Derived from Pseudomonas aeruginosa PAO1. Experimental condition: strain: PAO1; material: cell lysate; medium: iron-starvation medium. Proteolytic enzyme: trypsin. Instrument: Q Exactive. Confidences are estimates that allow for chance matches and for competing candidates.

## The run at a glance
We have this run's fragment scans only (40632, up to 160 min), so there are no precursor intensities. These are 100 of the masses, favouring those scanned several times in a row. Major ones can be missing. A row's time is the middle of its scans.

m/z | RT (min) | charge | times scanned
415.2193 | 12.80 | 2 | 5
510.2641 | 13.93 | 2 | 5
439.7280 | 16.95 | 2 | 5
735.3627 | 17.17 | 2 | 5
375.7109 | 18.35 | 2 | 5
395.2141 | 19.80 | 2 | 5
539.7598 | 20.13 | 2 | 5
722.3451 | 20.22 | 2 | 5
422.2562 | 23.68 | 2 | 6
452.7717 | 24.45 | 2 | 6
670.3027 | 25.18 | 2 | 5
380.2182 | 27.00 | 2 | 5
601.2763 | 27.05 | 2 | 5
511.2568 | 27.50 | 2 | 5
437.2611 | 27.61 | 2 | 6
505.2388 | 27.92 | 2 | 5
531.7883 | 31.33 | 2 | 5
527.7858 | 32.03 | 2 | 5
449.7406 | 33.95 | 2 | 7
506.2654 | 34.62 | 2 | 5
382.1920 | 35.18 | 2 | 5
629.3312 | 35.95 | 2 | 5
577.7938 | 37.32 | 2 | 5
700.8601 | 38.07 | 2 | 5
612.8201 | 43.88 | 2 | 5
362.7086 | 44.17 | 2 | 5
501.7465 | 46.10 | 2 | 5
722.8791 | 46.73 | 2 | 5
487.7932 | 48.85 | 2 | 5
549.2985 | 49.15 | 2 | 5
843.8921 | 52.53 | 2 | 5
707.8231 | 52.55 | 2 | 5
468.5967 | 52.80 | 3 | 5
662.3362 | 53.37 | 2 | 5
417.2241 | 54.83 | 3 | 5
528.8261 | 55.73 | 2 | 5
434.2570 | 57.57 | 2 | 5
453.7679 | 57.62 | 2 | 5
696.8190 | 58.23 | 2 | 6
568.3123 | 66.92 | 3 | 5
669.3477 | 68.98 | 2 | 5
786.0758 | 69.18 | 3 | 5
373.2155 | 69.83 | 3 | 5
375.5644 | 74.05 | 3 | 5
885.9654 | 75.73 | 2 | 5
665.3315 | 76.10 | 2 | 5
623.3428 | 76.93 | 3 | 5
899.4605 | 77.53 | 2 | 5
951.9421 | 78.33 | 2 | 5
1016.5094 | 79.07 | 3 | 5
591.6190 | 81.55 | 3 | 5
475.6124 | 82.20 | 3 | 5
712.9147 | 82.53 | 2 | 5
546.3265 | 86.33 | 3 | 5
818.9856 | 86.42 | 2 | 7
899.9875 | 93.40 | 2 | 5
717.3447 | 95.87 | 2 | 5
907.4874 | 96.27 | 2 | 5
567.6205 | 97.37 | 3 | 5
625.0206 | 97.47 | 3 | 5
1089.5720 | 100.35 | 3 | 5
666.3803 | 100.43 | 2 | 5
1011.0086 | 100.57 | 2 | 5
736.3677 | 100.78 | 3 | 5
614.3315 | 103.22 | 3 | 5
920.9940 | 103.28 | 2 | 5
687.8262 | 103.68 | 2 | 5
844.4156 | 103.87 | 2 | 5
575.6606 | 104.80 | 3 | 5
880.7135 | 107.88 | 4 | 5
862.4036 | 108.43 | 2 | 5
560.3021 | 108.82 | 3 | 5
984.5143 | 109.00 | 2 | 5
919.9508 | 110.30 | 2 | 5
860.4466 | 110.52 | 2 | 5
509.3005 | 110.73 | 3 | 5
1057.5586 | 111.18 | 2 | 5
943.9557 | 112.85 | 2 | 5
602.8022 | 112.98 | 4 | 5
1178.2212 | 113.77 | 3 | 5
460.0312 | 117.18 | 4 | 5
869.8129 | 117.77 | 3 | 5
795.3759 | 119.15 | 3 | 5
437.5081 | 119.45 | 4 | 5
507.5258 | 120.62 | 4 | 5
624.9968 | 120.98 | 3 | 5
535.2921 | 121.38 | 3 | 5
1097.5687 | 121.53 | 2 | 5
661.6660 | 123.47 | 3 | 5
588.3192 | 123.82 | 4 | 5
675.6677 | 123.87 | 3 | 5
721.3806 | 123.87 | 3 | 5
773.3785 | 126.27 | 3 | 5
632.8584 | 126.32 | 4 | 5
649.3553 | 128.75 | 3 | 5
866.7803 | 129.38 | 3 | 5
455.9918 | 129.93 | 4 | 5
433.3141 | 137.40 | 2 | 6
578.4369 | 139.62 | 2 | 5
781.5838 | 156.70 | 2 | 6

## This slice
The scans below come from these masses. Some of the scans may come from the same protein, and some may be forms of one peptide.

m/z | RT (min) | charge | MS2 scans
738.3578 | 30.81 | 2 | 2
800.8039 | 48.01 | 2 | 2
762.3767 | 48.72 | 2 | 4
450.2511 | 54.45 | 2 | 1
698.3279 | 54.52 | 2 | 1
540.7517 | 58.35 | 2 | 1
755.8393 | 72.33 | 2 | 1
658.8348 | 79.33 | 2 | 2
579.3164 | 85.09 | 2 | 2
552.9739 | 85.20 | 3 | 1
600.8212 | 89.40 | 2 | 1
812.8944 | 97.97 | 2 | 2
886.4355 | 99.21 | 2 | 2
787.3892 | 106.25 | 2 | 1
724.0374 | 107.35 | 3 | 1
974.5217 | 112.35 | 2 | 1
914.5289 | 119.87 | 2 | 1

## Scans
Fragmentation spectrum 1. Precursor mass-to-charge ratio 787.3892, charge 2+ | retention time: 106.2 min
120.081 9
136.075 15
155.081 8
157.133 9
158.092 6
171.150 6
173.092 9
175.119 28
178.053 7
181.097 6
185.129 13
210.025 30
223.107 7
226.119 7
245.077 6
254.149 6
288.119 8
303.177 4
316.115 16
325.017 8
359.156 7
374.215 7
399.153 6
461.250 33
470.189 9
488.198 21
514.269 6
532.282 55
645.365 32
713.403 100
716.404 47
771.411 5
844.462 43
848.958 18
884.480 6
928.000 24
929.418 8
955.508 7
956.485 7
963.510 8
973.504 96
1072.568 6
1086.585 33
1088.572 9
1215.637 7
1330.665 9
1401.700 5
What it could be:
  ATADEIEQAIASAQR: fairly confident
From: methylmalonate-semialdehyde dehydrogenase (CoA acylating) (PA0747, Q9I5I2)
Peak annotations:
155.08: b2-H2O
157.13: int. AI-CO
158.09: y1-NH3
173.09: b2
175.12: y1
185.13: int. AI
226.12: b3-H2O
245.08: int. DE
288.12: int. TAD
303.18: y2
316.12: int. ADE
359.16: b4
374.22: y3
461.25: y4
470.19: b5-H2O
488.20: b5
514.27: y5-H2O
532.28: y5
645.37: y6
716.40: y7
844.46: y8
929.42: b9
955.51: y9-H2O
956.49: y9-NH3
973.50: y9
1086.59: y10
1215.64: y11
1330.67: y12
1401.70: y13

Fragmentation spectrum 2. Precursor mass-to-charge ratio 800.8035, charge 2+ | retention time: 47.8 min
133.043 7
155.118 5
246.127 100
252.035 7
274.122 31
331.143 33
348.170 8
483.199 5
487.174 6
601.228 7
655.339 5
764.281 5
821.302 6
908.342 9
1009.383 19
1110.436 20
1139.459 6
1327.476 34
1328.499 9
What it could be:
  C[Carbamidomethyl]LGC[Carbamidomethyl]TTSGYNHDES: confident
From: Multidrug transporter (PA0359, Q9I6D5)
Peak annotations:
133.04: a1
246.13: a2
274.12: b2
331.14: b3
487.17: y4
601.23: y5
764.28: y6
821.30: y7
908.34: y8
1009.38: y9
1110.44: y10
1327.48: y12

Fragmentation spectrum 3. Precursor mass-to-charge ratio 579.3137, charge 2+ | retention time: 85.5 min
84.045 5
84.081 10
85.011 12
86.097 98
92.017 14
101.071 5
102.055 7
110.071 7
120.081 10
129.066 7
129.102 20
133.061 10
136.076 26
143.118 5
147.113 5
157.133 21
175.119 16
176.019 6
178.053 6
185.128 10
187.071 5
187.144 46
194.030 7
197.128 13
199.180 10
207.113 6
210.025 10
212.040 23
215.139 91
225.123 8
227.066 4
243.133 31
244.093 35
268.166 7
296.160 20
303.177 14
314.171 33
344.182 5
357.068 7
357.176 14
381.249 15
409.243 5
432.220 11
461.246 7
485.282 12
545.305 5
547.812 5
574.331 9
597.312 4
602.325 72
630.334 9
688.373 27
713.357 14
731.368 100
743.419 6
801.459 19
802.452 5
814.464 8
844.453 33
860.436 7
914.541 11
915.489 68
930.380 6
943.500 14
What it could be:
  EIAIEGLEGAR: confident
From: Putative glucose-6-phosphate 1-epimerase (PA5422, Q9HTE2)
Peak annotations:
84.05: imm. E-H2O
86.10: imm. L/I
101.07: int. GA-CO
102.06: a1
129.07: int. GA
157.13: int. IA-CO
175.12: y1
185.13: int. IA
187.07: int. EG
215.14: a2
225.12: b2-H2O
243.13: b2
296.16: b3-H2O
303.18: y3
314.17: b3
357.18: int. GLEG
409.24: b4-H2O
432.22: y4
545.31: y5
602.33: y6
713.36: y7-H2O
731.37: y7
844.45: y8
915.49: y9

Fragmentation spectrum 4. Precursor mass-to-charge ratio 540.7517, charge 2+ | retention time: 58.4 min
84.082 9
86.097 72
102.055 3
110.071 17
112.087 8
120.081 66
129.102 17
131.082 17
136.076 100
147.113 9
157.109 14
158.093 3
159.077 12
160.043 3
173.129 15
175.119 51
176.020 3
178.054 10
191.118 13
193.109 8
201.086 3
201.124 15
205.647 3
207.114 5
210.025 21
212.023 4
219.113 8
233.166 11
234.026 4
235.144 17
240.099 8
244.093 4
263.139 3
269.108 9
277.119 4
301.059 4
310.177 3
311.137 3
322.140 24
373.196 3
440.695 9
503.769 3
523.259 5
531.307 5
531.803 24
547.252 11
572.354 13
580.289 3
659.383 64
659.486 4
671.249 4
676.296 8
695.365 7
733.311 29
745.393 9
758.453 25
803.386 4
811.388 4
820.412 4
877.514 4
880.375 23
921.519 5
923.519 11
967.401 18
What it could be:
  ISFGEQEDR: confident
From: Probable TonB-dependent receptor (PA4156, Q9HWM5)
Peak annotations:
86.10: imm. L/I
102.06: imm. E
112.09: imm. R-NH3
120.08: imm. F
157.11: y1-H2O
158.09: y1-NH3
173.13: a2
175.12: y1
201.12: b2
440.70: y7^2
547.25: y4
676.30: y5
733.31: y6
880.38: y7
967.40: y8
Apparently also in the isolation window: SAYVSGQVIR, 2+, precursor 540.29. Ions: b2 159.08, b3 322.14, y5 572.35, y6 659.38, y7 758.45, y8 921.52

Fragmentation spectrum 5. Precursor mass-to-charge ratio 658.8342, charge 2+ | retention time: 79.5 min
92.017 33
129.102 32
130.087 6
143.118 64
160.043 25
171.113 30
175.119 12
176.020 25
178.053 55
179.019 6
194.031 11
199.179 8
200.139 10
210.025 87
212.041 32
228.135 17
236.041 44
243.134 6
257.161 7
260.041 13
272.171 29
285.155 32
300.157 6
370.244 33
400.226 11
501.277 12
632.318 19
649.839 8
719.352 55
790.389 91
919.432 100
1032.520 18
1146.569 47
What it could be:
  GIGGIEASMTQPR: confident
From: Probable TonB-dependent receptor (PA4156, Q9HWM5)
Peak annotations:
143.12: a2
171.11: b2
175.12: y1
200.14: a3
228.14: b3
243.13: int. IE
257.16: a4
272.17: y2
285.16: b4
300.16: int. GIE
400.23: y3
501.28: y4
632.32: y5
649.84: prec-H2O^2
719.35: y6
790.39: y7
919.43: y8
1032.52: y9
1146.57: y11

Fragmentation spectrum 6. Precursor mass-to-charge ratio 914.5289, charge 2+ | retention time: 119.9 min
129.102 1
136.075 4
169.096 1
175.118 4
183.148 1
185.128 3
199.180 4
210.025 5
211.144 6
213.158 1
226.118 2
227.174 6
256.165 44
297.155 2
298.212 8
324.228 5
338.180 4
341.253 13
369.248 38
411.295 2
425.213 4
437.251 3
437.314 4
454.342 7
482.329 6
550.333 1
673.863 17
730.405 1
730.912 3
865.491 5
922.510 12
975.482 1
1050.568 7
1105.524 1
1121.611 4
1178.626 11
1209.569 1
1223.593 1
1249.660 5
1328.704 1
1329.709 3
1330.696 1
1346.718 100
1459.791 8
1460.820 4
What it could be:
  AAILLPAGAQGPAFLVYR: confident
From: Probable transglycolase (PA1171, Q9I4G6)
Peak annotations:
136.08: imm. Y
169.10: int. PA
175.12: y1
183.15: int. LP-CO
185.13: int. AI
199.18: int. IL-CO
211.14: int. LP
213.16: int. LV
226.12: int. PAG
227.17: int. IL
256.17: b3
297.16: int. PAGA
298.21: int. AIL
324.23: int. LLP
338.18: y2
341.25: a4
369.25: b4
411.30: int. AILL
425.21: int. PAGAQ
437.25: y3
437.31: int. ILLP
482.33: b5
550.33: y4
673.86: y13^2
730.41: y14^2
865.49: y7
922.51: y8
1050.57: y9
1121.61: y10
1178.63: y11
1249.66: y12
1346.72: y13
1459.79: y14

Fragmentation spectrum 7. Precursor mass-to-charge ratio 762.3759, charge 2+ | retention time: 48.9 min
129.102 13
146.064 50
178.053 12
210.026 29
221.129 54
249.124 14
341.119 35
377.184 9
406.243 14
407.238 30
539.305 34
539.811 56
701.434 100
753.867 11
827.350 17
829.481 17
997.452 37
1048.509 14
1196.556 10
What it could be:
  KAQAQGISADSYER: tentative
From: Probable transglycolase (PA1171, Q9I4G6), if the peptide is right
Peak annotations:
753.87: prec-NH3^2
827.35: y7
997.45: y9
1196.56: y11

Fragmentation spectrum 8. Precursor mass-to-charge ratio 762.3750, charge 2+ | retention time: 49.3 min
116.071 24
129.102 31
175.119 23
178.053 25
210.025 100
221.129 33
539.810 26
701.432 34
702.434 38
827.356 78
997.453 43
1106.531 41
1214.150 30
What it could be:
  KAQAQGISADSYER: tentative
From: Probable transglycolase (PA1171, Q9I4G6), if the peptide is right
Peak annotations:
175.12: y1
827.36: y7
997.45: y9

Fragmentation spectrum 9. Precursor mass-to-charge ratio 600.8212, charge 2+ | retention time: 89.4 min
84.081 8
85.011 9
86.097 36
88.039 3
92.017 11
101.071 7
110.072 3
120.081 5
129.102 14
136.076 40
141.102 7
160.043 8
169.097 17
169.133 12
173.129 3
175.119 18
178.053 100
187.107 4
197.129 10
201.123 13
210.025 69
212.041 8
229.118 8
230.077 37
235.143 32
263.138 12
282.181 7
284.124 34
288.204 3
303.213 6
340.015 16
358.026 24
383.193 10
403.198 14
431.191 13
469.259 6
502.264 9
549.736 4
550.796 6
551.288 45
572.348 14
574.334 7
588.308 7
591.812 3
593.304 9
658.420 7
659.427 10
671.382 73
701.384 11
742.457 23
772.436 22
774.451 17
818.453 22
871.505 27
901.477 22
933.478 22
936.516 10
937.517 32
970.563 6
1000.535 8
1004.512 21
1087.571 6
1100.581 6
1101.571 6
What it could be:
  VPADFPASLAGR: confident
From: Probable transglycolase (PA1171, Q9I4G6)
Peak annotations:
86.10: imm. L/I
88.04: imm. D
120.08: imm. F
169.13: a2
175.12: y1
197.13: b2
284.12: int. PAD
383.19: b4
403.20: int. FPAS
431.19: int. PADF
551.29: y11^2
574.33: y6
591.81: prec-H2O^2
671.38: y7
818.45: y8
933.48: y9
1004.51: y10
1101.57: y11

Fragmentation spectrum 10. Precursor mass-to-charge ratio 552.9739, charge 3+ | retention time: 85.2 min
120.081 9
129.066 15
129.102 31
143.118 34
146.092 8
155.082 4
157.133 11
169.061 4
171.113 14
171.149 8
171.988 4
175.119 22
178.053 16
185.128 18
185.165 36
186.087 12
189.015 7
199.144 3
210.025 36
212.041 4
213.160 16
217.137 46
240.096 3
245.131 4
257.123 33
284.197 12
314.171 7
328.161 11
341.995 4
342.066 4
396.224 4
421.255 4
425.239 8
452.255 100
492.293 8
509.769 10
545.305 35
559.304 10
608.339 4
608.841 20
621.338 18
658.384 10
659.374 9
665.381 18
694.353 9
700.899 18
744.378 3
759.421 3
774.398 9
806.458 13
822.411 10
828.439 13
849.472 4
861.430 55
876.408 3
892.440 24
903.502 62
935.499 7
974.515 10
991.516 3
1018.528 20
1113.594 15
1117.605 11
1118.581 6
What it could be:
  AGQALVVDPGKEAFVR: confident
From: Multidrug transporter (PA0359, Q9I6D5)
Peak annotations:
120.08: imm. F
129.07: b2
155.08: int. PG
157.13: int. AL-CO
171.15: int. VV-CO
175.12: y1
185.13: int. AL
185.17: int. LV-CO
186.09: int. GQ
199.14: int. VV
213.16: int. LV
240.10: b3-NH3
257.12: b3
284.20: int. ALV
314.17: int. VVD
328.16: b4
421.26: y3
452.26: y8^2
492.29: y4
509.77: y9^2
559.30: y10^2
608.84: y11^2
621.34: y5
665.38: y12^2
700.90: y13^2
806.46: y7
903.50: y8
1018.53: y9
1117.61: y10

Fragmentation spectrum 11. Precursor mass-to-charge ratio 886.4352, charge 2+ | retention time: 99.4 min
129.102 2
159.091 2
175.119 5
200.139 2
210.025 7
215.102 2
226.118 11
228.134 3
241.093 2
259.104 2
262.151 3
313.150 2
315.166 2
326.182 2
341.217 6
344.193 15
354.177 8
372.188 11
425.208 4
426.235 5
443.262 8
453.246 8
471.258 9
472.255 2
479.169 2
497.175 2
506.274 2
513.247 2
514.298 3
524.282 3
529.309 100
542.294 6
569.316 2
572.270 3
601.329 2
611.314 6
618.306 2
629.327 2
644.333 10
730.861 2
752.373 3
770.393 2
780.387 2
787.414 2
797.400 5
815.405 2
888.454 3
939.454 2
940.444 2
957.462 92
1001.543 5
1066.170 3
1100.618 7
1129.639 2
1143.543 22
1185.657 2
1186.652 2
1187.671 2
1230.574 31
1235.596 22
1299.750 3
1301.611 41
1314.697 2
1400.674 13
What it could be:
  GGSGLVASWPTDDPGISR: confident
From: Probable transglycolase (PA1171, Q9I4G6)
Peak annotations:
159.09: imm. W
175.12: y1
241.09: b4-H2O
259.10: b4
262.15: y2
315.17: int. GSGL
341.22: int. GLVA
344.19: a5
354.18: b5-H2O
372.19: b5
443.26: a6
453.25: b6-H2O
471.26: b6
514.30: a7
524.28: b7-H2O
529.31: y5
542.29: b7
572.27: y10^2
601.33: a8
611.31: b8-H2O
629.33: b8
644.33: y6
787.41: a9
797.40: b9-H2O
815.41: b9
939.45: y9-H2O
940.44: y9-NH3
957.46: y9
1143.54: y10
1230.57: y11
1301.61: y12
1400.67: y13

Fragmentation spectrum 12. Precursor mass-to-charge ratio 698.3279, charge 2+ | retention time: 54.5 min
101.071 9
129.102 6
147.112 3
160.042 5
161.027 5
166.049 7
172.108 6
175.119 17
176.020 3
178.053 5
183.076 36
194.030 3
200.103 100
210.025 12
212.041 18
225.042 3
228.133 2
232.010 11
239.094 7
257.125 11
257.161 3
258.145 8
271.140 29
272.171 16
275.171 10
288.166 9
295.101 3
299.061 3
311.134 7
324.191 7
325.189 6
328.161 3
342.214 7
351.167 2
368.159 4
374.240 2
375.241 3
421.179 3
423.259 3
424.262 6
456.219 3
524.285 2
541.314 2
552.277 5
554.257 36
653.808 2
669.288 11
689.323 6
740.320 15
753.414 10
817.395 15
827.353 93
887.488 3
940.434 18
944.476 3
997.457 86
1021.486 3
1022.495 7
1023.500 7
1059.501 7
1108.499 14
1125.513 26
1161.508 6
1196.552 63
What it could be:
  AQAQGISADSYER: confident
From: Probable transglycolase (PA1171, Q9I4G6)
Peak annotations:
101.07: imm. Q
172.11: a2
175.12: y1
183.08: b2-NH3
200.10: b2
257.13: int. AQG
258.15: int. GIS
271.14: b3
328.16: int. QAQ
456.22: b5
552.28: b6-NH3
554.26: y4
653.81: y12-H2O^2
669.29: y5
689.32: prec-H2O^2
740.32: y6
827.35: y7
940.43: y8
997.46: y9
1108.50: y10-NH3
1125.51: y10
1196.55: y11

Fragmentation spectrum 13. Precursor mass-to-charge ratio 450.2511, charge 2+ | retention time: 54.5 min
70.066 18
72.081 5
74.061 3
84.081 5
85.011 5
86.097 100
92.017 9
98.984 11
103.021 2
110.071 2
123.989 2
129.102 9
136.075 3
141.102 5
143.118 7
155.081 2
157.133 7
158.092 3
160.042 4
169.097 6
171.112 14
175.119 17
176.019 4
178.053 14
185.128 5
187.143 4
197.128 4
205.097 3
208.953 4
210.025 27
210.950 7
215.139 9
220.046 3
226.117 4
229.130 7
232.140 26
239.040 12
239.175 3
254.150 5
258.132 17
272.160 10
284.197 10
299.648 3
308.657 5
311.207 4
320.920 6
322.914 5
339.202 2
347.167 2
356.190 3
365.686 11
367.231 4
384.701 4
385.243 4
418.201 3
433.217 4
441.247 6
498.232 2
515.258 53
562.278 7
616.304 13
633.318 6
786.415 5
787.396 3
What it could be:
  LGLTPADGR: confident
From: Probable transglycolase (PA1171, Q9I4G6)
Peak annotations:
70.07: imm. P
74.06: imm. T
86.10: imm. L/I
141.10: int. PA-CO
143.12: a2
158.09: y1-NH3
169.10: int. PA
171.11: b2
175.12: y1
187.14: int. LT-CO
197.13: int. LT-H2O
215.14: int. LT
232.14: y2
254.15: int. GLT-H2O
258.13: y5^2
272.16: int. GLT
284.20: b3
299.65: y6-H2O^2
308.66: y6^2
347.17: y3
356.19: y7-H2O^2
367.23: b4-H2O
384.70: y8-H2O^2
385.24: b4
418.20: y4
441.25: prec-H2O^2
498.23: y5-NH3
515.26: y5
616.30: y6
786.42: y8

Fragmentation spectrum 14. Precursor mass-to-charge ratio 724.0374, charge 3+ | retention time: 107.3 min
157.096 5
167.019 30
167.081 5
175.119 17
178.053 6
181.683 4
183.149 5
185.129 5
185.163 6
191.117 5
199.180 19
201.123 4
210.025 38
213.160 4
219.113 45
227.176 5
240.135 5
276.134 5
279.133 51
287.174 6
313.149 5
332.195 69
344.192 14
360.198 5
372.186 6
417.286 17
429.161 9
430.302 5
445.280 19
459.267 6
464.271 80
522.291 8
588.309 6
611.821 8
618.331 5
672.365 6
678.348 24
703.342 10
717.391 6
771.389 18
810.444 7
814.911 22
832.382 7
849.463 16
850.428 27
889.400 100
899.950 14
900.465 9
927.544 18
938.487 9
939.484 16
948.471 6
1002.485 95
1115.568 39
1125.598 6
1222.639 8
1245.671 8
Against scan 11, the neutral mass is about 398.23 Da heavier. Shared peaks include scan 11's b5 and y1. Moved by the same mass, divided by the ion's charge: that scan's y5 to 927.54 (y8 here), y10^2 to 771.39 (y13^2 here).
What it could be:
  GGSGLVASWPTDDPGISRLER: fairly confident
From: Probable transglycolase (PA1171, Q9I4G6)
Peak annotations:
175.12: y1
287.17: y4^2
344.19: a5
372.19: b5
429.16: int. PTDD
464.27: y8^2
678.35: y12^2
771.39: y13^2
814.91: y14^2
850.43: y15^2
899.95: y16^2
927.54: y8
Apparently also in the isolation window: FALILGEDEVANR, 2+, precursor 723.88. Ions: b2 219.11, b3 332.20, y3 360.20, b4 445.28, y4 459.27, y5 588.31, y7 832.38, y8 889.40, y9 1002.49, y10 1115.57

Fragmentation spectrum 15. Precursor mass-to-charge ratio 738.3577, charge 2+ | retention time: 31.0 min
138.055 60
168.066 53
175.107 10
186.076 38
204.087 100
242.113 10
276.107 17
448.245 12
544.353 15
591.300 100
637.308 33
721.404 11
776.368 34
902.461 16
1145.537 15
What it could be:
  TTGAGGEGDADIRQK: fairly confident
From: Probable TonB-dependent receptor (PA4156, Q9HWM5)
Peak annotations:
175.11: a2
242.11: b3-H2O
544.35: y4
637.31: y13^2
902.46: y8
1145.54: y11

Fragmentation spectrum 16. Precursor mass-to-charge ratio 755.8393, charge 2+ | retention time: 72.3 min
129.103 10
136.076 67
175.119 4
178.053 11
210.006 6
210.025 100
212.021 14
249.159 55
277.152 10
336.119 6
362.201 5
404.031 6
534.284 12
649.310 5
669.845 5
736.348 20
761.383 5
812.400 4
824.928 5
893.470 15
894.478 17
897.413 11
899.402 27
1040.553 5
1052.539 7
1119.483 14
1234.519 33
What it could be:
  YLDGYYSDTANTK: confident
From: Probable TonB-dependent receptor (PA4156, Q9HWM5)
Peak annotations:
129.10: y1-H2O
136.08: imm. Y
249.16: a2
277.15: b2
336.12: int. DGY
362.20: y3
534.28: y5
649.31: y6
736.35: y7
899.40: y8
1119.48: y10
1234.52: y11

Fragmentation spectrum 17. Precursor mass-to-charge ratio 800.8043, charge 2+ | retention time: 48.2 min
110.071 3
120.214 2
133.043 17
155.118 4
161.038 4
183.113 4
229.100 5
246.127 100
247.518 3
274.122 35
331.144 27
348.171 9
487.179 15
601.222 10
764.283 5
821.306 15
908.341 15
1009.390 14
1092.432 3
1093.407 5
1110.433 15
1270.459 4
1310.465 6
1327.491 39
Same precursor as scan 2 and at about the same time. The peaks in common include scan 2's y4, y5, y6, y7, y8, y9, y10 and y12.
What it could be:
  C[Carbamidomethyl]LGC[Carbamidomethyl]TTSGYNHDES: confident
From: Multidrug transporter (PA0359, Q9I6D5)
Peak annotations:
110.07: imm. H
133.04: a1
246.13: a2
274.12: b2
331.14: b3
487.18: y4
601.22: y5
764.28: y6
821.31: y7
908.34: y8
1009.39: y9
1092.43: y10-H2O
1093.41: y10-NH3
1110.43: y10
1270.46: y11
1310.47: y12-NH3
1327.49: y12

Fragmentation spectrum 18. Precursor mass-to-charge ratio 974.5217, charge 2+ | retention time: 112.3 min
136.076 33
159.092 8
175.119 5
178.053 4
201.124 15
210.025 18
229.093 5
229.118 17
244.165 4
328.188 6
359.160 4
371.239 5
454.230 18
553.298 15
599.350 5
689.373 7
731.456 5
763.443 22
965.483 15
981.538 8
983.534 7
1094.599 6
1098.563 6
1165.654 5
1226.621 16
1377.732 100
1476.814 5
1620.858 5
What it could be:
  DLVGSVPDALGSTANYLKK: fairly confident
From: Probable transglycolase (PA1171, Q9I4G6)
Peak annotations:
136.08: imm. Y
201.12: a2
229.12: b2
328.19: b3
454.23: b5-H2O
553.30: b6-H2O
689.37: y13^2
981.54: y9
1165.65: y11
1377.73: y13
1476.81: y14
1620.86: y16

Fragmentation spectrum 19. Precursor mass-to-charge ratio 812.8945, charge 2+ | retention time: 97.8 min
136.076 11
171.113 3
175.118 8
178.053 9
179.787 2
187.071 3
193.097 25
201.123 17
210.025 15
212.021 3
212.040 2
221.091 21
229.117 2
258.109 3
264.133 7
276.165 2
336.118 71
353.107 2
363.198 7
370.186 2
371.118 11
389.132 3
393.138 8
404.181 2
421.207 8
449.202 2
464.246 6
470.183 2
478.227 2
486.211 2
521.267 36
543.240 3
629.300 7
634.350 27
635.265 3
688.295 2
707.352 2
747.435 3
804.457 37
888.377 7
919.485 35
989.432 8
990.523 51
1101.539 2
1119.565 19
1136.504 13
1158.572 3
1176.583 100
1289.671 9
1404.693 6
What it could be:
  GYDIGEADGLIGTSTR: confident
From: Probable transglycolase (PA1171, Q9I4G6)
Peak annotations:
136.08: imm. Y
171.11: int. IG
175.12: y1
187.07: int. GE
193.10: a2
201.12: int. DI-CO
221.09: b2
229.12: int. DI
258.11: int. GEA
276.17: y2
336.12: b3
363.20: y3
421.21: a4
449.20: b4
464.25: y4
521.27: y5
634.35: y6
635.27: b6
688.30: b7-H2O
747.44: y7
804.46: y8
919.49: y9
990.52: y10
1119.57: y11
1158.57: y12-H2O
1176.58: y12
1289.67: y13
1404.69: y14

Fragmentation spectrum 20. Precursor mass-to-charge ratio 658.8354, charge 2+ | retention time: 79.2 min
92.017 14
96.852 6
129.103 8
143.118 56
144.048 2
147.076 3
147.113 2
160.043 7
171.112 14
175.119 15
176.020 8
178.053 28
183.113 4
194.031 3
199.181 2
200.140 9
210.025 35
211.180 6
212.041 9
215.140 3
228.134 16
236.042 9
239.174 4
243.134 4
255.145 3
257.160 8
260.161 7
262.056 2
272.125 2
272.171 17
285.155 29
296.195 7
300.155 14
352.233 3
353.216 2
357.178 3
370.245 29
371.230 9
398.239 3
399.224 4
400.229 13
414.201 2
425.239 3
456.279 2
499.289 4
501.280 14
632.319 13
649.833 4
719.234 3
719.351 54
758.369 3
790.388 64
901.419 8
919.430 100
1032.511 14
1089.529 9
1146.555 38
The same precursor as scan 5 and at about the same time. Shared peaks include scan 5's y3, y4, y5, y6, y7, y8, y9 and y11.
What it could be:
  GIGGIEASMTQPR: confident
From: Probable TonB-dependent receptor (PA4156, Q9HWM5)
Peak annotations:
143.12: a2
171.11: b2
175.12: y1
200.14: a3
215.14: int. IE-CO
228.13: b3
243.13: int. IE
255.15: y2-NH3
257.16: a4
272.17: y2
285.16: b4
300.16: int. GIE
357.18: int. GGIE
370.25: a5
398.24: b5
400.23: y3
501.28: y4
632.32: y5
649.83: prec-H2O^2
719.35: y6
790.39: y7
901.42: y8-H2O
919.43: y8
1032.51: y9
1089.53: y10
1146.56: y11

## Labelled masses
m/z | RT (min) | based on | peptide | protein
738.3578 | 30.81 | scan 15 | TTGAGGEGDADIRQK | Probable TonB-dependent receptor (Q9HWM5)
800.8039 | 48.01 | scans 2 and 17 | C[Carbamidomethyl]LGC[Carbamidomethyl]TTSGYNHDES | Multidrug transporter (Q9I6D5)
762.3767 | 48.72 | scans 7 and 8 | KAQAQGISADSYER (uncertain) | Probable transglycolase (Q9I4G6), if the peptide is right
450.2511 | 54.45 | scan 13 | LGLTPADGR | Probable transglycolase (Q9I4G6)
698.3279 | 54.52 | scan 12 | AQAQGISADSYER | Probable transglycolase (Q9I4G6)
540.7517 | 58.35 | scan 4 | ISFGEQEDR | Probable TonB-dependent receptor (Q9HWM5)
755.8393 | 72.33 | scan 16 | YLDGYYSDTANTK | Probable TonB-dependent receptor (Q9HWM5)
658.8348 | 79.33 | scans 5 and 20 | GIGGIEASMTQPR | Probable TonB-dependent receptor (Q9HWM5)
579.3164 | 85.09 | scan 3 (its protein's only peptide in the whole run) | EIAIEGLEGAR | Putative glucose-6-phosphate 1-epimerase (Q9HTE2) (rests on one peptide)
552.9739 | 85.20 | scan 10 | AGQALVVDPGKEAFVR | Multidrug transporter (Q9I6D5)
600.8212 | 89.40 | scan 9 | VPADFPASLAGR | Probable transglycolase (Q9I4G6)
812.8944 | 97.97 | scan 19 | GYDIGEADGLIGTSTR | Probable transglycolase (Q9I4G6)
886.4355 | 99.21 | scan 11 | GGSGLVASWPTDDPGISR | Probable transglycolase (Q9I4G6)
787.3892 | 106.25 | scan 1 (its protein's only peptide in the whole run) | ATADEIEQAIASAQR | methylmalonate-semialdehyde dehydrogenase (CoA acylating) (Q9I5I2) (rests on one peptide)
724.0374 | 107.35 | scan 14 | GGSGLVASWPTDDPGISRLER | Probable transglycolase (Q9I4G6)
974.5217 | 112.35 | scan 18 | DLVGSVPDALGSTANYLKK | Probable transglycolase (Q9I4G6)
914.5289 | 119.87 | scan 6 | AAILLPAGAQGPAFLVYR | Probable transglycolase (Q9I4G6)

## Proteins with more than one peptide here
- Scans 2, 10 and 17: 2 peptides of Multidrug transporter (PA0359, Q9I6D5). These scans cover residues 85-114 of its 114 residues.
- Scans 4, 5, 15, 16 and 20: 4 peptides of Probable TonB-dependent receptor (PA4156, Q9HWM5). These scans cover residues 332-346, 354-362, 615-627 and 672-684 of its 694 residues.
- Scans 6, 9, 11, 12, 13, 14, 18 and 19: 8 peptides of Probable transglycolase (PA1171, Q9I4G6). These scans cover residues 36-48, 203-221, 236-247, 276-293, 320-340, 351-366 and 376-384 of its 398 residues. Scans 7 and 8 may belong here too.